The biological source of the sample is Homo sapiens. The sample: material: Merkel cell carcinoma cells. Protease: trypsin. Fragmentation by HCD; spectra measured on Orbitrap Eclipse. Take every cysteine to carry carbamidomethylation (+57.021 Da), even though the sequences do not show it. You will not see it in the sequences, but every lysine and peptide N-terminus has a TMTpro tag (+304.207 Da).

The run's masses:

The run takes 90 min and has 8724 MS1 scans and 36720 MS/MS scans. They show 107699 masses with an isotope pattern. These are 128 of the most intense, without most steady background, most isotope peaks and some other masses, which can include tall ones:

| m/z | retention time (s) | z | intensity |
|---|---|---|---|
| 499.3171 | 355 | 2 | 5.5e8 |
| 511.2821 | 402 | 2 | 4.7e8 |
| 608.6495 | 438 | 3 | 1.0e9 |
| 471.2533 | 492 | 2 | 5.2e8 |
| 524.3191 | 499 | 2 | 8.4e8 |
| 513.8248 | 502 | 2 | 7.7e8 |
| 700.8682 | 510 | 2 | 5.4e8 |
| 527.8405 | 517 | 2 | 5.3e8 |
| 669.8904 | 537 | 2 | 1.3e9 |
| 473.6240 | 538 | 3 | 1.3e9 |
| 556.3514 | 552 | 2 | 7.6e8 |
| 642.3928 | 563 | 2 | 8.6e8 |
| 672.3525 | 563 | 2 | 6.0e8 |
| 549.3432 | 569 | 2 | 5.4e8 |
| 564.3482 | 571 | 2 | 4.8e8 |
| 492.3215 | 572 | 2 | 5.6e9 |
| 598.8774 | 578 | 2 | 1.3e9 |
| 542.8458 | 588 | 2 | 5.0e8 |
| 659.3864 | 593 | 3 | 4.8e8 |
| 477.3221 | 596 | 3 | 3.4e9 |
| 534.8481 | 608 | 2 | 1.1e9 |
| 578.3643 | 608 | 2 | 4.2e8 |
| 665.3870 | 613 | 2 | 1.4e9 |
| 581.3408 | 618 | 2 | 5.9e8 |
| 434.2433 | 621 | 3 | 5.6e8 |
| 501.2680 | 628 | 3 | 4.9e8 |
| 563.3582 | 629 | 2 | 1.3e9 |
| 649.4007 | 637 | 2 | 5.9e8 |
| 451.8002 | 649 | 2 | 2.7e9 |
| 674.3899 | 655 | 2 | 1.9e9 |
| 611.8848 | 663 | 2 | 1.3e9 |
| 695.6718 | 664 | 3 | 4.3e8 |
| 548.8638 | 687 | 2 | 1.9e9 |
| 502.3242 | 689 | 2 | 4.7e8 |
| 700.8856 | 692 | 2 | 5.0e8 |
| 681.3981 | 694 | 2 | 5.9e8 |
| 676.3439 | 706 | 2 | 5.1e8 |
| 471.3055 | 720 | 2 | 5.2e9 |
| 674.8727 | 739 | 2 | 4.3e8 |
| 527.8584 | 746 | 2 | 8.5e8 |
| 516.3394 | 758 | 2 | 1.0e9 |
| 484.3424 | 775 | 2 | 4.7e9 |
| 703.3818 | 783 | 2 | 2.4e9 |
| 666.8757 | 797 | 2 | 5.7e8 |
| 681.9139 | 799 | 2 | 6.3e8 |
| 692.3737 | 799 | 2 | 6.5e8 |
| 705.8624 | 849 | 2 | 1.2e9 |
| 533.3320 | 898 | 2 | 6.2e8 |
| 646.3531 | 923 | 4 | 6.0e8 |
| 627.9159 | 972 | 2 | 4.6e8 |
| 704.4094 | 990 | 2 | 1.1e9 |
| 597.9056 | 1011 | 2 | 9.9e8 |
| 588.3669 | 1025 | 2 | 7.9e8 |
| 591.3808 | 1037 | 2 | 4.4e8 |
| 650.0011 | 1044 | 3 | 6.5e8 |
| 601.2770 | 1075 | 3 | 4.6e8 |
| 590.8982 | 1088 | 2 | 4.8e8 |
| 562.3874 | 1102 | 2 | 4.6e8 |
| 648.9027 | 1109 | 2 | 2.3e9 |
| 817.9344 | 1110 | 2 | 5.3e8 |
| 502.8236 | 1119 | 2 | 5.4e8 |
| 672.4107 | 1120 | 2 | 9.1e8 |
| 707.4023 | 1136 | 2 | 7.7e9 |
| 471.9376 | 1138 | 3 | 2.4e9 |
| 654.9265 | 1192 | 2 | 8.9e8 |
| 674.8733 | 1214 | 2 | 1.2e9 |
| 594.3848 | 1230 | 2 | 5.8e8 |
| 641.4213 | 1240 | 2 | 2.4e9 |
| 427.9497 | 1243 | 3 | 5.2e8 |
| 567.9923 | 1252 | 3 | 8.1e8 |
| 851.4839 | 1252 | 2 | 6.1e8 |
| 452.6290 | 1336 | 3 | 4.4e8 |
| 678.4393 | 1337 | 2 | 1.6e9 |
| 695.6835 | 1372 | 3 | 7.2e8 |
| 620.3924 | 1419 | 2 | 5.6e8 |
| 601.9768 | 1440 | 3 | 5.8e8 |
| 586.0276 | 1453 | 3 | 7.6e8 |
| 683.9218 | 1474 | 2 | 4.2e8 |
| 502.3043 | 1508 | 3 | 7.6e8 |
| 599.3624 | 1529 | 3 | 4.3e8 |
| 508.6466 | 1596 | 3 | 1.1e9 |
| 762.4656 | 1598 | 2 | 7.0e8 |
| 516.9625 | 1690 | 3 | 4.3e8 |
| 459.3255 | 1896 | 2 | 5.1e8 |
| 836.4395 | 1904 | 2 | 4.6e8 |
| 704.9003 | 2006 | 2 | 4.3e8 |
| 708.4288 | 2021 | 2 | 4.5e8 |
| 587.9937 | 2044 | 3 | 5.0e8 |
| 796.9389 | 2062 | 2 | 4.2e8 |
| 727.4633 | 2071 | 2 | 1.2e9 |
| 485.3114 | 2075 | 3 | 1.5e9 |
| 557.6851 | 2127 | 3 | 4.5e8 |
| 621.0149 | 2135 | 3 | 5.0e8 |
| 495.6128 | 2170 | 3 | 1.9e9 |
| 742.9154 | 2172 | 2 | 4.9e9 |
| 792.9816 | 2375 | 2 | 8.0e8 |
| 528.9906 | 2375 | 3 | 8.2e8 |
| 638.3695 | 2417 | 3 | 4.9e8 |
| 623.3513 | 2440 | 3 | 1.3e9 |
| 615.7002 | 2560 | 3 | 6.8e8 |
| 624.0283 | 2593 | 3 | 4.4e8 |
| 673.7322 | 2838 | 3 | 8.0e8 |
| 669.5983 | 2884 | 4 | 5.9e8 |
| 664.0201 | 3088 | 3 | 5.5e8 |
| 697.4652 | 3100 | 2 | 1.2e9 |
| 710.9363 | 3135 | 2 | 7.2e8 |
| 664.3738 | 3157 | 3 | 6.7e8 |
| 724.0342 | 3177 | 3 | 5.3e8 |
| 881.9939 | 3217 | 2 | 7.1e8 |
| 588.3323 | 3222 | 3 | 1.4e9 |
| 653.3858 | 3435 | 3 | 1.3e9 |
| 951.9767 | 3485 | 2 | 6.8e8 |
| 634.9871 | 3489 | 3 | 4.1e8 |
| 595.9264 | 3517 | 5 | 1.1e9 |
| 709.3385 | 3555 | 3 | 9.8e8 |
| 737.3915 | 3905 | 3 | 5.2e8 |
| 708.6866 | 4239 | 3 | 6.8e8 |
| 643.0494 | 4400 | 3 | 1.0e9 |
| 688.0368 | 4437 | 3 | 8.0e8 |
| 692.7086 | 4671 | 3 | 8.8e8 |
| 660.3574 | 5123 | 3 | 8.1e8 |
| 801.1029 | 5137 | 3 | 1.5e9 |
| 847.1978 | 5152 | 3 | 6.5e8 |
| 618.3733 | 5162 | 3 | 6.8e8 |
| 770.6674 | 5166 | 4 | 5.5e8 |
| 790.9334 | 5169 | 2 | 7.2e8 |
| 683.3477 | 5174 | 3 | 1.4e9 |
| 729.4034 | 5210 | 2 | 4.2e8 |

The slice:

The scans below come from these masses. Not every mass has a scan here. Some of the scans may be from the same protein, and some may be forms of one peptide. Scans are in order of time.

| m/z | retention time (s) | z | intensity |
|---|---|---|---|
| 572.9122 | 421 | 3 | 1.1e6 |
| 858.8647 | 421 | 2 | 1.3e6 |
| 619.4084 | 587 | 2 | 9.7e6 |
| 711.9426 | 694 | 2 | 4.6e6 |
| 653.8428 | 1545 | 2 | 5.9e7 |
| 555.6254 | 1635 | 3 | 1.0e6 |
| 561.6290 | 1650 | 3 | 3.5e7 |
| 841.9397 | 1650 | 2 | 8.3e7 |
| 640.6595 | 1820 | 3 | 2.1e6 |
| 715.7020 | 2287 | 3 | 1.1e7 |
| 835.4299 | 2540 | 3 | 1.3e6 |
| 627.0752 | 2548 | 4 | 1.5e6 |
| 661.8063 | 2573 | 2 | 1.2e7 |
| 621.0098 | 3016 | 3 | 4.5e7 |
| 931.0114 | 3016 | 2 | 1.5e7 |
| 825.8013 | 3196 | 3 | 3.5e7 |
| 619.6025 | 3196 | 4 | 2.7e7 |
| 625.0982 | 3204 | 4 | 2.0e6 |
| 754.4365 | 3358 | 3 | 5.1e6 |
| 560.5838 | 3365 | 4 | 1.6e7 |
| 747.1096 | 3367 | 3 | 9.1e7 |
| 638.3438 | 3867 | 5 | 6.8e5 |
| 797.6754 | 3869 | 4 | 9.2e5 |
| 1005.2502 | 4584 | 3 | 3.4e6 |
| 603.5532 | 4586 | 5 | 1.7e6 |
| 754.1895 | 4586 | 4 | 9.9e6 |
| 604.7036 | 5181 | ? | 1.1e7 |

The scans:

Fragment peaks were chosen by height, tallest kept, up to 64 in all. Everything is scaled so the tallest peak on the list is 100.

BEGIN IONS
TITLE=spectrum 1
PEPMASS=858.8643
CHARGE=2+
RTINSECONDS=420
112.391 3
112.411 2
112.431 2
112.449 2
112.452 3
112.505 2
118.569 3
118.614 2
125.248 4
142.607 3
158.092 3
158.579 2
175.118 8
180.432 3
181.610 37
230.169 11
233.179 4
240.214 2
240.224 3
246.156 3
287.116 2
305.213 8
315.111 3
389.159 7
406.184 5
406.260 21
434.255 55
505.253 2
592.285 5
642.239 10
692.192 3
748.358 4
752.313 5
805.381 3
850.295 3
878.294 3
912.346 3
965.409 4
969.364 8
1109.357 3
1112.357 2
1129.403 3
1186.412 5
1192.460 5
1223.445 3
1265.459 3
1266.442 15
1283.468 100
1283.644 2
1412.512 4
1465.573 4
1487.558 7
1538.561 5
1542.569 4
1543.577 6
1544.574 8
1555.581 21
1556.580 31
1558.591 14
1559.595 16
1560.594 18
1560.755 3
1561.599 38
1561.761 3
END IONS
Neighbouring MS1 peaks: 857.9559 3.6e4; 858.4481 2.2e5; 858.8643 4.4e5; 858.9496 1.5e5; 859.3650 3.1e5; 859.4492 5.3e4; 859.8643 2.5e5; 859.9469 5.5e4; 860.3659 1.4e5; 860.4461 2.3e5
Top hit: EPGCGCCSVCAR - 99%
From: Insulin-like growth factor-binding protein 2 (IGFBP2, P18065)
Labelled peaks: 175.118 y1 +R, 246.156 y2 +A, 406.184 y3 +C, 505.253 y4 +V, 592.285 y5 +S, 752.313 y6 +C, 912.346 y7 +C, 969.364 y8 +G, 1129.403 y9 +C, 1186.412 y10 +G, 1283.468 y11 +P, 642.239 y11++, 434.255 b1 +E, 748.358 b4 +PGC, 805.381 b5 +G, 965.409 b6 +C, 158.092 y1-NH3, 389.159 y3-NH3, 1265.459 y11-H2O, 1266.442 y11-NH3, 406.260 a1, 315.111 int(PGC), 692.192 int(PGCGCC), 305.213 tag ion

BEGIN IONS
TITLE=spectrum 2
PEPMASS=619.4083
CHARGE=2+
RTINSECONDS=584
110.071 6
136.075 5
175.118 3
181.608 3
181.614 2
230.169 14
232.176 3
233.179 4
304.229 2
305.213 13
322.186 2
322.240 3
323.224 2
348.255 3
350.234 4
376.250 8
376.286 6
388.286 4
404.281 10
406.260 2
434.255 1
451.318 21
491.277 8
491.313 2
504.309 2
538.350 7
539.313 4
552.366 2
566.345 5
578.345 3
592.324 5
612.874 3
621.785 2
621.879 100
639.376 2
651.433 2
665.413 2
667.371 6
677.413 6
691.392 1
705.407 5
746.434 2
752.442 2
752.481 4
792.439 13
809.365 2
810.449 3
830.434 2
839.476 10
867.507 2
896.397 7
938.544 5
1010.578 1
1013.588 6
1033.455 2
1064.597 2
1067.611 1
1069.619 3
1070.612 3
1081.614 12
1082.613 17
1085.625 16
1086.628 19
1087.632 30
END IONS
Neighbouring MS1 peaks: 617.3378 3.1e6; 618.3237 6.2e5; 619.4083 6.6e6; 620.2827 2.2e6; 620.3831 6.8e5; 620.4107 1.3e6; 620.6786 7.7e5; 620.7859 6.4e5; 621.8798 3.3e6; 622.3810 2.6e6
Top hit: AGALAVK - 75% / other - 25%
From: Rho guanine nucleotide exchange factor TIAM1 (TIAM1, Q13009), if the peptide is right
Labelled peaks: 451.318 y1 +K, 376.250 b1 +A, 504.309 b3 +GA, 348.255 a1, 305.213 tag ion

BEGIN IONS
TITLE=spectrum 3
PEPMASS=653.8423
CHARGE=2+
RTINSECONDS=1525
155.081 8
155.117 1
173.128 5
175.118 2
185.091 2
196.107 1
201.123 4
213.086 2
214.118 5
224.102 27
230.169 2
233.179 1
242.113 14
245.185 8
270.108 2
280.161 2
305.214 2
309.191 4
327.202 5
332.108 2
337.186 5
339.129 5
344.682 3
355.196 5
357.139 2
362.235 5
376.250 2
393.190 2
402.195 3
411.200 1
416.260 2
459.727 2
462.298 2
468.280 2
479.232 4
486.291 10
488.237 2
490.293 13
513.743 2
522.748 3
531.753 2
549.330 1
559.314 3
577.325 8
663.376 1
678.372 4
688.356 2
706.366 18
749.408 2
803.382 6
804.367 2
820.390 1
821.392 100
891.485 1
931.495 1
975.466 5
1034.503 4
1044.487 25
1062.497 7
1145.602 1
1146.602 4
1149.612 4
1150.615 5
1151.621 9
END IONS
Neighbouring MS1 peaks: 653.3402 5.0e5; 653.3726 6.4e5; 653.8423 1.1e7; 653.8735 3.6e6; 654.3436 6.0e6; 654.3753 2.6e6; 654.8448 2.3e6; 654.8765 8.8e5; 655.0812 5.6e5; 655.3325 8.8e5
Top hit: GQSEDPGSLL - 99%
From: Amino acid transporter heavy chain SLC3A2 (SLC3A2, P08195)
Labelled peaks: 245.185 y2 +LL, 486.291 y5 +PGS, 362.235 b1 +G, 490.293 b2 +Q, 577.325 b3 +S, 706.366 b4 +E, 821.392 b5 +D, 975.466 b7 +PG, 1062.497 b8 +S, 468.280 y5-H2O, 559.314 b3-H2O, 688.356 b4-H2O, 803.382 b5-H2O, 804.367 b5-NH3, 1044.487 b8-H2O, 462.298 a2, 549.330 a3, 678.372 a4, 1034.503 a8, 155.081 int(PG), 173.128 int(SL-CO), 185.091 int(DP-CO), 201.123 int(SL), 213.086 int(DP), 224.102 int(PGS-H2O), 242.113 int(PGS), 270.108 int(DPG), 332.108 int(SED), 355.196 int(PGSL), 357.139 int(DPGS), 305.214 tag ion

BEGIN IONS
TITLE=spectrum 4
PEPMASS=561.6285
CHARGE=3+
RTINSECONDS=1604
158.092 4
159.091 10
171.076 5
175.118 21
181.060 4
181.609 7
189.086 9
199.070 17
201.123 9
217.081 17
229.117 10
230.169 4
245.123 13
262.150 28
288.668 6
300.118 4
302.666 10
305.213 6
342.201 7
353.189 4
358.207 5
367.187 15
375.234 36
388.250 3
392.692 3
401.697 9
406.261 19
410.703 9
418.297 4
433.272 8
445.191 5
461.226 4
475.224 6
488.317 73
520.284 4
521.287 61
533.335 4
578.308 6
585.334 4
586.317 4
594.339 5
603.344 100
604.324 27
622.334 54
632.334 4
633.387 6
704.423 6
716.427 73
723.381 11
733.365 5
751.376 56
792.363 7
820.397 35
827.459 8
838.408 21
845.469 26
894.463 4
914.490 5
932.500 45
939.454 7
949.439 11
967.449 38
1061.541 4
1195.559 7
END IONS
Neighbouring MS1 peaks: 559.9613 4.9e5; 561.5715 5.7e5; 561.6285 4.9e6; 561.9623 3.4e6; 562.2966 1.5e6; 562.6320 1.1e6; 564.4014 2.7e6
Top hit: TDTESELDLISR - 99%
From: C-1-tetrahydrofolate synthase, cytoplasmic (MTHFD1, P11586)
Labelled peaks: 175.118 y1 +R, 262.150 y2 +S, 375.234 y3 +I, 488.317 y4 +L, 603.344 y5 +D, 716.427 y6 +L, 845.469 y7 +E, 932.500 y8 +S, 1061.541 y9 +E, 406.261 b1 +T, 521.287 b2 +D, 622.334 b3 +T, 751.376 b4 +E, 838.408 b5 +S, 967.449 b6 +E, 1195.559 b8 +LD, 158.092 y1-NH3, 245.123 y2-NH3, 358.207 y3-NH3, 585.334 y5-H2O, 586.317 y5-NH3, 827.459 y7-H2O, 914.490 y8-H2O, 604.324 b3-H2O, 733.365 b4-H2O, 820.397 b5-H2O, 949.439 b6-H2O, 594.339 a3, 723.381 a4, 939.454 a6, 189.086 int(DT-CO), 199.070 int(DT-H2O), 201.123 int(IS), 217.081 int(DT), 229.117 int(LD), 342.201 int(LDL), 445.191 int(SELD), 305.213 tag ion

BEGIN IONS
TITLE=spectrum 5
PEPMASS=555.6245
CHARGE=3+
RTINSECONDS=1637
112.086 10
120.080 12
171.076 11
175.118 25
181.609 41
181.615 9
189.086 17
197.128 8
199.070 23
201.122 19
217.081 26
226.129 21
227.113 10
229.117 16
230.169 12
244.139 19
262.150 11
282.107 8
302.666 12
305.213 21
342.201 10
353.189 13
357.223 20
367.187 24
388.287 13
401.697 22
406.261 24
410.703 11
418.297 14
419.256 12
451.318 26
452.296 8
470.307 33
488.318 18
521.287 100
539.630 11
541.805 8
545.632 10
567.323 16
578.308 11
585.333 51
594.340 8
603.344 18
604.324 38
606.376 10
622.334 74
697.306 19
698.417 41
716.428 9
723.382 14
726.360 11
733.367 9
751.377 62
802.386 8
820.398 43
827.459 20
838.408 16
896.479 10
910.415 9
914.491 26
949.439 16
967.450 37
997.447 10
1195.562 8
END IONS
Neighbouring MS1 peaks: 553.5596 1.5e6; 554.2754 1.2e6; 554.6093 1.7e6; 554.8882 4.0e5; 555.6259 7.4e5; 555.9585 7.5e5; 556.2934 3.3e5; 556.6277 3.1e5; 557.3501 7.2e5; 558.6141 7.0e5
Against scan 4, the neutral mass is about 18.01 Da lighter. Shared peaks include scan 4's b1, b2, b3, b4, b5, b6, b8 and y1. Shifted by that mass: that scan's y2 to 244.139, y3 to 357.223, y4 to 470.307, y5 to 585.333, y6 to 698.417.
Top hit: TDTESELDLIS[-18.0106]R - 90%
From: C-1-tetrahydrofolate synthase, cytoplasmic (MTHFD1, P11586)
Labelled peaks: 175.118 y1 +R, 244.139 y2 +S[-18.0106], 357.223 y3 +I, 470.307 y4 +L, 585.333 y5 +D, 698.417 y6 +L, 827.459 y7 +E, 914.491 y8 +S, 406.261 b1 +T, 521.287 b2 +D, 622.334 b3 +T, 751.377 b4 +E, 838.408 b5 +S, 967.450 b6 +E, 1195.562 b8 +LD, 226.129 y2-H2O, 227.113 y2-NH3, 452.296 y4-H2O, 567.323 y5-H2O, 896.479 y8-H2O, 604.324 b3-H2O, 733.367 b4-H2O, 820.398 b5-H2O, 949.439 b6-H2O, 594.340 a3, 723.382 a4, 189.086 int(DT-CO), 199.070 int(DT-H2O), 201.122 int(LD-CO), 217.081 int(DT), 229.117 int(LD), 342.201 int(LDL), 112.086 immonium R-NH3, 305.213 tag ion

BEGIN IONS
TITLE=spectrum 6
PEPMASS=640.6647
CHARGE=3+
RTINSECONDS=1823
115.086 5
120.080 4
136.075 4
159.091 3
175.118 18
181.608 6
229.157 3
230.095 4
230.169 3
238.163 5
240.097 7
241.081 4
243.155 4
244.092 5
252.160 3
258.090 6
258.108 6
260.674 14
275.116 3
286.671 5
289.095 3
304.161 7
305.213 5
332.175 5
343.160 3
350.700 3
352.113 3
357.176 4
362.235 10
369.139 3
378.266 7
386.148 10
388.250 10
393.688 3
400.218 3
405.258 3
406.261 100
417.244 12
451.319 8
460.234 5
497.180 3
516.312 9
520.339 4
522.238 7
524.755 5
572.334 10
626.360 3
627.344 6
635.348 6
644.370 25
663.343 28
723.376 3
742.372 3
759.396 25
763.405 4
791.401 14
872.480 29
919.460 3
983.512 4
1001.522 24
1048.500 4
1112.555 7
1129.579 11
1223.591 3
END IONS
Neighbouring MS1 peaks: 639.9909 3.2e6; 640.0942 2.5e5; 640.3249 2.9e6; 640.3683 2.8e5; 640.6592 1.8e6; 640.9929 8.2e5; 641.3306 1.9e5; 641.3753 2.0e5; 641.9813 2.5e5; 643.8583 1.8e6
Top hit: TPCQQELDQVLER - 99%
From: Insulin-like growth factor-binding protein 2 (IGFBP2, P18065)
Labelled peaks: 175.118 y1 +R, 304.161 y2 +E, 417.244 y3 +L, 516.312 y4 +V, 644.370 y5 +Q, 759.396 y6 +D, 872.480 y7 +L, 1001.522 y8 +E, 1129.579 y9 +Q, 406.261 b1 +T, 663.343 b3 +PC, 791.401 b4 +Q, 919.460 b5 +Q, 1048.500 b6 +E, 400.218 y3-NH3, 626.360 y5-H2O, 627.344 y5-NH3, 742.372 y6-NH3, 983.512 y8-H2O, 1112.555 y9-NH3, 378.266 a1, 635.348 a3, 763.405 a4, 230.095 int(PC-CO), 240.097 int(QE-H2O), 244.092 int(DQ), 258.090 int(PC), 258.108 int(QE), 289.095 int(CQ), 343.160 int(DQV), 357.176 int(LDQ), 386.148 int(PCQ), 305.213 tag ion

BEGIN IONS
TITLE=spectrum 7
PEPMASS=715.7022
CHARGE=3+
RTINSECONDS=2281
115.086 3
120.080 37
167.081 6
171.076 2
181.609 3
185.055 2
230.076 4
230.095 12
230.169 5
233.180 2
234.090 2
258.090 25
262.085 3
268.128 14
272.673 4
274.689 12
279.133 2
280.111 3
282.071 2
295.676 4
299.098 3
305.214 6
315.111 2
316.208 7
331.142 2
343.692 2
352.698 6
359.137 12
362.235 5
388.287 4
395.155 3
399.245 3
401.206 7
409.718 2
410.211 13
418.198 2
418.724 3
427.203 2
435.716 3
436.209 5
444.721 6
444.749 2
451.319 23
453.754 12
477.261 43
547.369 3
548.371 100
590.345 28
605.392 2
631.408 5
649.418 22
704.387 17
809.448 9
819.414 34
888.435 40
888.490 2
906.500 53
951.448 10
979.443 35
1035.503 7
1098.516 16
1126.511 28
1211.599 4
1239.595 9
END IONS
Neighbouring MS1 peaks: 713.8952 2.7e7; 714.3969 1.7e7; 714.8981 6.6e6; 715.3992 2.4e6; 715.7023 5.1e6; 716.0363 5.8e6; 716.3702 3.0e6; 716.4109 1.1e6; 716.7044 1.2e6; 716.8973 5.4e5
Top hit: GDLNDCFIPCTPK - 99%
From: C-1-tetrahydrofolate synthase, cytoplasmic (MTHFD1, P11586)
Labelled peaks: 451.319 y1 +K, 548.371 y2 +P, 274.689 y2++, 649.418 y3 +T, 809.448 y4 +C, 906.500 y5 +P, 453.754 y5++, 362.235 b1 +G, 477.261 b2 +D, 590.345 b3 +L, 704.387 b4 +N, 819.414 b5 +D, 979.443 b6 +C, 1126.511 b7 +F, 1239.595 b8 +I, 631.408 y3-H2O, 316.208 y3-H2O++, 888.490 y5-H2O, 444.749 y5-H2O++, 951.448 a6, 1098.516 a7, 1211.599 a8, 230.076 int(ND), 230.095 int(PC-CO), 234.090 int(CT-CO), 258.090 int(PC), 262.085 int(CT), 359.137 int(PCT), 120.080 immonium F, 305.214 tag ion

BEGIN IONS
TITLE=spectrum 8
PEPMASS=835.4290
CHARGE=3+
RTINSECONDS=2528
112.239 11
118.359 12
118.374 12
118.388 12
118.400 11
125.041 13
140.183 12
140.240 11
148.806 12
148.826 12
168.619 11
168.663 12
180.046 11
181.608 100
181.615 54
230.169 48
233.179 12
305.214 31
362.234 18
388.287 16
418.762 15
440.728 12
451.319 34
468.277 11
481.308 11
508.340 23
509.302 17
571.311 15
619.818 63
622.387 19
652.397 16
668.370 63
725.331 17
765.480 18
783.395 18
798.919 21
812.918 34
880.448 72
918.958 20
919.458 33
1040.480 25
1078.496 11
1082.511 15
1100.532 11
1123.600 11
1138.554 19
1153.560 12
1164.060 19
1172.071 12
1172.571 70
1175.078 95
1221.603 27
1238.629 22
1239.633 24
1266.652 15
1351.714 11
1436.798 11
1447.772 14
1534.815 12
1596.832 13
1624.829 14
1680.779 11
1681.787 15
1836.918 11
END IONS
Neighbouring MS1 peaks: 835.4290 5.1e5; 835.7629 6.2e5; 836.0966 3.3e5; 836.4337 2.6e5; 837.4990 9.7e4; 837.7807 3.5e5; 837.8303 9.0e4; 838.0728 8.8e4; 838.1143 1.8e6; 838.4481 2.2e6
Top hit: GFLTERDDILCPDCGK - 99%
From: Four and a half LIM domains protein 2 (FHL2, Q14192)
Labelled peaks: 451.319 y1 +K, 508.340 y2 +G, 668.370 y3 +C, 783.395 y4 +D, 880.448 y5 +P, 440.728 y5++, 1040.480 y6 +C, 1153.560 y7 +L, 1266.652 y8 +I, 362.234 b1 +G, 509.302 b2 +F, 622.387 b3 +L, 1123.600 b7, 1238.629 b8 +D, 619.818 b8++, 1351.714 b9 +I, 1624.829 b11 +LC, 812.918 b11++, 1836.918 b13 +PD, 918.958 b13++, 1221.603 b8-NH3, 1447.772 b10-NH3, 481.308 a2, 1596.832 a11, 305.214 tag ion, 919.458 b13++ iso1, 1239.633 b8 iso1

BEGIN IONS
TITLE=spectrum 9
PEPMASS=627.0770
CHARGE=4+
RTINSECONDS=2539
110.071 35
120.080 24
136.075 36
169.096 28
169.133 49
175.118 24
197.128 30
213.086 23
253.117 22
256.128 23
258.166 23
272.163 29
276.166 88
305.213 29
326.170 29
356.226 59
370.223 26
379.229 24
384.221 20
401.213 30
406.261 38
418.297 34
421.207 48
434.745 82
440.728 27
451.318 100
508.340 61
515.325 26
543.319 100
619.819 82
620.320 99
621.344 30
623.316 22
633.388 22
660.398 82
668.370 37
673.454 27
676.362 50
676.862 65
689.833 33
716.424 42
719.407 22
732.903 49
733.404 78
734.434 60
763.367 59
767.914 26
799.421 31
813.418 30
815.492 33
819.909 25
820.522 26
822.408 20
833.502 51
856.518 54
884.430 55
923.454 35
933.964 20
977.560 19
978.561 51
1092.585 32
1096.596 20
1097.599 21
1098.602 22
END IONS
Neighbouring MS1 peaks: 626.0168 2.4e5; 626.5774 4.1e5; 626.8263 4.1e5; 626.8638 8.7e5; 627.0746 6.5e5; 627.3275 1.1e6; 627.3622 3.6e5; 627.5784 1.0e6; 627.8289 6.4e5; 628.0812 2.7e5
Top hit: GFLTERDDILCPDCGK with an M+1 precursor - 80% / other - 20%
From: Four and a half LIM domains protein 2 (FHL2, Q14192), if the peptide is right
Labelled peaks: 451.318 y1 +K, 508.340 y2 +G, 668.370 y3 +C, 440.728 y5++ +PD, 619.819 b8++, 676.362 b9++ +I, 732.903 b10++ +L, 120.080 immonium F, 305.213 tag ion, 620.320 b8++ iso1, 676.862 b9++ iso1, 733.404 b10++ iso1

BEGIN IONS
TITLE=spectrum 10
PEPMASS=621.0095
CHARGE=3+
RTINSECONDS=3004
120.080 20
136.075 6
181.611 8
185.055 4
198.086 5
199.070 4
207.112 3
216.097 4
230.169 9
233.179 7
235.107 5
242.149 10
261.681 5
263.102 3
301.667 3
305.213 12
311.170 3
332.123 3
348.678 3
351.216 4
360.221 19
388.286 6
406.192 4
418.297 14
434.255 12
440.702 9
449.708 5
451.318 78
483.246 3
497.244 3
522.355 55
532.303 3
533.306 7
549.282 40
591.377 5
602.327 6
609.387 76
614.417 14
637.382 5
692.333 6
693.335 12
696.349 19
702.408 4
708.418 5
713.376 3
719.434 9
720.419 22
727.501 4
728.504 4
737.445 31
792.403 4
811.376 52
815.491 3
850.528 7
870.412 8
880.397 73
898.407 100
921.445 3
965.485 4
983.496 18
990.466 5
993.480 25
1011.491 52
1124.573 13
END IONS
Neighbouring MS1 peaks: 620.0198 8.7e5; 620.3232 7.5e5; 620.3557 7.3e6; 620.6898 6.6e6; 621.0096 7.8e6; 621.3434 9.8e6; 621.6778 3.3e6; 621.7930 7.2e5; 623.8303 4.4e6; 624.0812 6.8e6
Top hit: EDFDSLLQSAK - 99%
From: Amino acid transporter heavy chain SLC3A2 (SLC3A2, P08195)
Labelled peaks: 451.318 y1 +K, 522.355 y2 +A, 261.681 y2++, 609.387 y3 +S, 737.445 y4 +Q, 850.528 y5 +L, 434.255 b1 +E, 549.282 b2 +D, 696.349 b3 +F, 811.376 b4 +D, 898.407 b5 +S, 1011.491 b6 +L, 1124.573 b7 +L, 591.377 y3-H2O, 719.434 y4-H2O, 720.419 y4-NH3, 360.221 y4-H2O++, 880.397 b5-H2O, 993.480 b6-H2O, 870.412 a5, 983.496 a6, 198.086 int(QS-H2O), 216.097 int(QS), 235.107 int(DF-CO), 242.149 int(LQ), 263.102 int(DF), 120.080 immonium F, 305.213 tag ion

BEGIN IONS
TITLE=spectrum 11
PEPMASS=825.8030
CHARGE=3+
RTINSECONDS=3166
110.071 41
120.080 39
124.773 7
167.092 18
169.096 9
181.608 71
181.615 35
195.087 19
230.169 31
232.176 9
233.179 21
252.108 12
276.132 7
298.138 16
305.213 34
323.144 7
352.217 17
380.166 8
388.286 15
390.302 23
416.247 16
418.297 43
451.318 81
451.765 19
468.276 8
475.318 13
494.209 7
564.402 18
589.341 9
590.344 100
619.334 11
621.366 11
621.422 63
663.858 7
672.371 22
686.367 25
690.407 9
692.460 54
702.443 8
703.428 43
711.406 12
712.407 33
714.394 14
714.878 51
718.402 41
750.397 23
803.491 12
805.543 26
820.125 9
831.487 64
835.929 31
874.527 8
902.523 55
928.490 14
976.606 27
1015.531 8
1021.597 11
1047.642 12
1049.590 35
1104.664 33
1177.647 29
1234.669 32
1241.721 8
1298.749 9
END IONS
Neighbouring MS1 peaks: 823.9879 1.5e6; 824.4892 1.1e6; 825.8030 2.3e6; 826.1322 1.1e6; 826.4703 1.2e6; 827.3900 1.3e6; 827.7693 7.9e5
Top hit: IGDLQAFQGHGAGNLAGLK - 99%
From: Amino acid transporter heavy chain SLC3A2 (SLC3A2, P08195)
Labelled peaks: 451.318 y1 +K, 564.402 y2 +L, 621.422 y3 +G, 692.460 y4 +A, 805.543 y5 +L, 976.606 y7 +GN, 1047.642 y8 +A, 1104.664 y9 +G, 1241.721 y10 +H, 621.366 y10++, 1298.749 y11 +G, 418.297 b1 +I, 475.318 b2 +G, 590.344 b3 +D, 703.428 b4 +L, 831.487 b5 +Q, 902.523 b6 +A, 1049.590 b7 +F, 1177.647 b8 +Q, 1234.669 b9 +G, 686.367 b10++ +H, 714.878 b11++ +G, 750.397 b12++ +A, 835.929 b14++ +GN, 390.302 a1, 803.491 a5, 874.527 a6, 1021.597 a7, 820.125 prec-NH3+++, 167.092 int(GH-CO), 195.087 int(GH), 252.108 int(GHG), 276.132 int(FQ), 323.144 int(QGH), 380.166 int(QGHG), 110.071 immonium H, 120.080 immonium F, 305.213 tag ion

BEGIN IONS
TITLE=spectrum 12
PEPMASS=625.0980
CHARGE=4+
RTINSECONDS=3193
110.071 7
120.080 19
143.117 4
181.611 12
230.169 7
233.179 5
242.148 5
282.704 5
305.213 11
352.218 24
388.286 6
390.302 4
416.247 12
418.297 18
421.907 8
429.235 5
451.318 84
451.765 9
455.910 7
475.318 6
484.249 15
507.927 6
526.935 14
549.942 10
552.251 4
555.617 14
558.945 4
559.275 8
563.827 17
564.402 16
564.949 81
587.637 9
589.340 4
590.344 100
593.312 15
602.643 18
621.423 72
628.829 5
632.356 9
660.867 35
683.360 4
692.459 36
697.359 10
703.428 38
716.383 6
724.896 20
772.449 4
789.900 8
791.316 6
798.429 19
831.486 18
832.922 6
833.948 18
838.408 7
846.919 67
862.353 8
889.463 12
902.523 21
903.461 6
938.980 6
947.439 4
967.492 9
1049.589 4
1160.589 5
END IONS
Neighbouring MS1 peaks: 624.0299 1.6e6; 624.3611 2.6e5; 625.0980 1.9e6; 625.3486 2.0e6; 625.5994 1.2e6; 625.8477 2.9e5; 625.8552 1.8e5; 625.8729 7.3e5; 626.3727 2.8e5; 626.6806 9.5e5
Top hit: no confident match

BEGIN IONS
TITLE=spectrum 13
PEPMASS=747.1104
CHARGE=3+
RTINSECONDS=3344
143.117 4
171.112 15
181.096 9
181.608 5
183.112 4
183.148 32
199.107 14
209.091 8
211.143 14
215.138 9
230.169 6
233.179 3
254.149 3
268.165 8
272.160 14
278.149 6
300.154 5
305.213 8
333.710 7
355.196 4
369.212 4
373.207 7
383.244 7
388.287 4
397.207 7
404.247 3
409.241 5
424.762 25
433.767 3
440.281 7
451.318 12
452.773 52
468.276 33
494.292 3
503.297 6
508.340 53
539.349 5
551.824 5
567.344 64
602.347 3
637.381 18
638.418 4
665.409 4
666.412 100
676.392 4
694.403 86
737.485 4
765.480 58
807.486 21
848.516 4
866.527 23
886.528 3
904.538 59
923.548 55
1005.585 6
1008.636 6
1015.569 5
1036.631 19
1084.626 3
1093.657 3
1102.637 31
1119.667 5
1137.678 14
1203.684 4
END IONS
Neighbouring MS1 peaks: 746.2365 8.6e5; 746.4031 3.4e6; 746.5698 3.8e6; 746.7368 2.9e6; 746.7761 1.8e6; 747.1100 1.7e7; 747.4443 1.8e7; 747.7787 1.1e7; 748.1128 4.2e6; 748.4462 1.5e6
Top hit: YVVVTGITPTPLGEGK - 99%
From: C-1-tetrahydrofolate synthase, cytoplasmic (MTHFD1, P11586)
Labelled peaks: 451.318 y1 +K, 508.340 y2 +G, 637.381 y3 +E, 694.403 y4 +G, 807.486 y5 +L, 404.247 y5++, 904.538 y6 +P, 452.773 y6++, 1005.585 y7 +T, 503.297 y7++, 1102.637 y8 +P, 551.824 y8++, 1203.684 y9 +T, 602.347 y9++, 886.528 y15++, 468.276 b1 +Y, 567.344 b2 +V, 666.412 b3 +V, 765.480 b4 +V, 866.527 b5 +T, 923.548 b6 +G, 1036.631 b7 +I, 1137.678 b8 +T, 676.392 y4-H2O, 494.292 y7-H2O++, 1084.626 y8-H2O, 848.516 b5-H2O, 1119.667 b8-H2O, 440.281 a1, 539.349 a2, 638.418 a3, 737.485 a4, 1008.636 a7, 143.117 int(GI-CO), 171.112 int(GI), 181.096 int(TP-H2O), 183.148 int(PL-CO), 199.107 int(TP), 211.143 int(PL), 215.138 int(IT), 254.149 int(TGI-H2O), 268.165 int(PLG), 272.160 int(TGI), 300.154 int(TPT), 369.212 int(GITP), 373.207 int(TGIT), 397.207 int(TPTP), 409.241 int(PTPL), 305.213 tag ion

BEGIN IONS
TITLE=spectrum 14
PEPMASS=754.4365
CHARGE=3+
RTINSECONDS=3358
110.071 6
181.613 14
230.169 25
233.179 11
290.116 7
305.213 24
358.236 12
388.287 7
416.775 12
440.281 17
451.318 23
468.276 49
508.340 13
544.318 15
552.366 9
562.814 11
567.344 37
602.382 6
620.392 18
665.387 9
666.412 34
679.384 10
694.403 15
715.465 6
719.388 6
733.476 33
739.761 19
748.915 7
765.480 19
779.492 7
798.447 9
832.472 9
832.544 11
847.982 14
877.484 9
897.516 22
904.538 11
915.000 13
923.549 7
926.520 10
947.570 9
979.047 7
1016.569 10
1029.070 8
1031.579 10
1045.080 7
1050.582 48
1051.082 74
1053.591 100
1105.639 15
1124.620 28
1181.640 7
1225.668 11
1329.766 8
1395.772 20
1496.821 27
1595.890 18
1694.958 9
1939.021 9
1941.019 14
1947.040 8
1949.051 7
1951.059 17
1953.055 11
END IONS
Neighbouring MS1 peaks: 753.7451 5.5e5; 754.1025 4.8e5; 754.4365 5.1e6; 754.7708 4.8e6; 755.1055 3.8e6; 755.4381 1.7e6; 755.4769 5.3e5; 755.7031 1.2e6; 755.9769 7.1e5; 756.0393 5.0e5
Compared with scan 13, this peptide measures about 21.98 Da heavier. Shared peaks include scan 13's b1, b2, b3, b4, b6, y1 and y2. Moved by the same mass, divided by the ion's charge: scan 13's y6 to 926.520, y8 to 1124.620, y8++ to 562.814, y9 to 1225.668, y15++ to 897.516.
Top hit: YVVVTGITPTPLGEGK, carrying a sodium ion in place of a proton (+21.982 Da) at an undetermined site - 90%
From: C-1-tetrahydrofolate synthase, cytoplasmic (MTHFD1, P11586)
Labelled peaks: 451.318 y1 +K, 508.340 y2 +G, 926.520 y6, 1124.620 y8 +PT, 562.814 y8++, 1225.668 y9 +T, 1395.772 y11 +GI, 1496.821 y12 +T, 748.915 y12++, 1595.890 y13 +V, 798.447 y13++, 1694.958 y14 +V, 847.982 y14++, 897.516 y15++ +V, 468.276 b1 +Y, 567.344 b2 +V, 666.412 b3 +V, 765.480 b4 +V, 923.549 b6 +TG, 440.281 a1, 305.213 tag ion

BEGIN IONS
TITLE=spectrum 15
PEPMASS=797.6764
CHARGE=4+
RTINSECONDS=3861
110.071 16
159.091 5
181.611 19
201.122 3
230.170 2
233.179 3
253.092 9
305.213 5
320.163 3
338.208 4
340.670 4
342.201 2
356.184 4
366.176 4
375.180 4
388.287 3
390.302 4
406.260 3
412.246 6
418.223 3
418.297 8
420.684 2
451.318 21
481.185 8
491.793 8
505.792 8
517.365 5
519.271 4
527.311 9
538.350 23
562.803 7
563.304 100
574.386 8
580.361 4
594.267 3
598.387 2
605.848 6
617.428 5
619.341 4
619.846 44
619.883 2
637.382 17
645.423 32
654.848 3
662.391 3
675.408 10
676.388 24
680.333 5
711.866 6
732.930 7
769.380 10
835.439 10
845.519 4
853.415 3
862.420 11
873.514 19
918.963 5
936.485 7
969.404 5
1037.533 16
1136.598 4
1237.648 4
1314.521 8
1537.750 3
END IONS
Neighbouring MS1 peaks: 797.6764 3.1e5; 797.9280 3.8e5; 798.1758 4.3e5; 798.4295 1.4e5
Top hit: IVGAPMHDLLLWN[+0.9840]NATVTTCHSK - 85% / IVGAPMHDLLLWNN[+0.9840]ATVTTCHSK - 15%
Localization is not certain.
From: C-1-tetrahydrofolate synthase, cytoplasmic (MTHFD1, P11586)
Labelled peaks, taking the likeliest candidate: 451.318 y1 +K, 538.350 y2 +S, 675.408 y3 +H, 338.208 y3++, 835.439 y4 +C, 418.223 y4++, 936.485 y5 +T, 1037.533 y6 +T, 519.271 y6++, 1136.598 y7 +V, 1237.648 y8 +T, 654.848 y9++ +A, 711.866 y10++ +N, 1537.750 y11 +N[+0.9840], 769.380 y11++, 862.420 y12++ +W, 918.963 y13++ +L, 418.297 b1 +I, 517.365 b2 +V, 574.386 b3 +G, 645.423 b4 +A, 873.514 b6 +PM, 505.792 b7++ +H, 563.304 b8++ +D, 619.846 b9++ +L, 676.388 b10++ +L, 732.930 b11++ +L, 853.415 y12-H2O++, 390.302 a1, 617.428 a4, 845.519 a6, 201.122 int(TV), 253.092 int(HD), 342.201 int(DLL), 366.176 int(HDL), 481.185 int(PMHD), 594.267 int(PMHDL), 110.071 immonium H, 159.091 immonium W, 305.213 tag ion

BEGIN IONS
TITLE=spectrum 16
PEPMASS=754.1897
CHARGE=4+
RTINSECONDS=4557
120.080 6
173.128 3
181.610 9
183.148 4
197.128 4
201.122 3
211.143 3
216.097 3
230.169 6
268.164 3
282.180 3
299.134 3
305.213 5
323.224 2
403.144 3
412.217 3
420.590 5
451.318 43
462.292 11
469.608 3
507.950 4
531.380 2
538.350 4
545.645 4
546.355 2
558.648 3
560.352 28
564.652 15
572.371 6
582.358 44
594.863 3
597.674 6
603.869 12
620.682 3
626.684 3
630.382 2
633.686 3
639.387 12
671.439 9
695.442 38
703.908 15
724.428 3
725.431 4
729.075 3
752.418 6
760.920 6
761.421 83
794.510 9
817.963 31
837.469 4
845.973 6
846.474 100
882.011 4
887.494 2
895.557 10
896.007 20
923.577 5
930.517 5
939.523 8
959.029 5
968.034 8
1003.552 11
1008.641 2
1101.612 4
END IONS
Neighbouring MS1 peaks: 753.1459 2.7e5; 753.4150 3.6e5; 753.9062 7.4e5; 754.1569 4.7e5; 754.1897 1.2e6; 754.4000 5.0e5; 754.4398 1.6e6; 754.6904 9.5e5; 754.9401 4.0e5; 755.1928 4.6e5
Top hit: KGEPVSAEDLGVSGALTVLMK - 99%
From: C-1-tetrahydrofolate synthase, cytoplasmic (MTHFD1, P11586)
Labelled peaks: 451.318 y1 +K, 582.358 y2 +M, 695.442 y3 +L, 794.510 y4 +V, 895.557 y5 +T, 1008.641 y6 +L, 923.577 b3 +KGE, 462.292 b3++, 560.352 b5++ +PV, 603.869 b6++ +S, 639.387 b7++ +A, 703.908 b8++ +E, 761.421 b9++ +D, 817.963 b10++ +L, 846.474 b11++ +G, 896.007 b12++ +V, 939.523 b13++ +S, 968.034 b14++ +G, 1003.552 b15++ +A, 594.863 b6-H2O++, 630.382 b7-H2O++, 752.418 b9-H2O++, 837.469 b11-H2O++, 887.494 b12-NH3++, 930.517 b13-H2O++, 959.029 b14-H2O++, 1101.612 b17-H2O++, 173.128 int(TV-CO), 197.128 int(PV), 201.122 int(TV), 216.097 int(SGA), 403.144 int(SAED), 305.213 tag ion

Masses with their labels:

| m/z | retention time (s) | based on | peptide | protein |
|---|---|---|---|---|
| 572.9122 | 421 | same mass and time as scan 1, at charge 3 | EPGCGCCSVCAR | IGFBP2 |
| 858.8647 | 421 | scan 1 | EPGCGCCSVCAR | IGFBP2 |
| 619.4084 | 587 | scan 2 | AGALAVK (uncertain) | TIAM1, if the peptide is right |
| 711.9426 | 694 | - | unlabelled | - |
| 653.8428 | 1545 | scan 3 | GQSEDPGSLL | SLC3A2 |
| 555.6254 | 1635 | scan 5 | TDTESELDLIS[-18.0106]R | MTHFD1 |
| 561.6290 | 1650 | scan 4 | TDTESELDLISR | MTHFD1 |
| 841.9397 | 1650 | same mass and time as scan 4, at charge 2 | TDTESELDLISR | MTHFD1 |
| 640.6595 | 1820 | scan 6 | TPCQQELDQVLER | IGFBP2 |
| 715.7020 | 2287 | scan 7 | GDLNDCFIPCTPK | MTHFD1 |
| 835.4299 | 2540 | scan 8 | GFLTERDDILCPDCGK | FHL2 |
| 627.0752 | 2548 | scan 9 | GFLTERDDILCPDCGK with an M+1 precursor (uncertain) | FHL2, if the peptide is right |
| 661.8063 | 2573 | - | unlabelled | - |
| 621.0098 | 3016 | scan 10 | EDFDSLLQSAK | SLC3A2 |
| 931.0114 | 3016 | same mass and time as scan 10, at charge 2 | EDFDSLLQSAK | SLC3A2 |
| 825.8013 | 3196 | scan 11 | IGDLQAFQGHGAGNLAGLK | SLC3A2 |
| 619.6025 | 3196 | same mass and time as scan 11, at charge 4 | IGDLQAFQGHGAGNLAGLK | SLC3A2 |
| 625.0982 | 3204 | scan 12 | unlabelled | - |
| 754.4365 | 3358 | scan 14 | YVVVTGITPTPLGEGK, carrying a sodium ion in place of a proton (+21.982 Da) at an undetermined site | MTHFD1 |
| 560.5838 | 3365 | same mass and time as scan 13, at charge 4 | YVVVTGITPTPLGEGK | MTHFD1 |
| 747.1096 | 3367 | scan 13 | YVVVTGITPTPLGEGK | MTHFD1 |
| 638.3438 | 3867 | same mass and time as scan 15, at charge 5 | IVGAPMHDLLLWN[+0.9840]NATVTTCHSK (site uncertain) | MTHFD1 |
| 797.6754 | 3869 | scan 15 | IVGAPMHDLLLWN[+0.9840]NATVTTCHSK (site uncertain) | MTHFD1 |
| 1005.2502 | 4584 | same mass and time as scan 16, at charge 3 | KGEPVSAEDLGVSGALTVLMK | MTHFD1 |
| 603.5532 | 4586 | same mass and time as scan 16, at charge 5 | KGEPVSAEDLGVSGALTVLMK | MTHFD1 |
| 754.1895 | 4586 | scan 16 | KGEPVSAEDLGVSGALTVLMK | MTHFD1 |
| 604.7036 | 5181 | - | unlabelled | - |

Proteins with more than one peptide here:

- Scans 1 and 6: 2 peptides of Insulin-like growth factor-binding protein 2 (IGFBP2, P18065). These scans cover residues 81-92 and 225-237 of its 325 residues.
- Scans 3, 10 and 11: 3 peptides of Amino acid transporter heavy chain SLC3A2 (SLC3A2, P08195). These scans cover residues 227-245, 288-298 and 511-520 of its 630 residues.
- Scans 4, 5, 7, 13, 14, 15 and 16: 5 peptides of C-1-tetrahydrofolate synthase, cytoplasmic (MTHFD1, P11586). These scans cover residues 138-150, 176-198, 371-386, 596-616 and 761-772 of its 935 residues.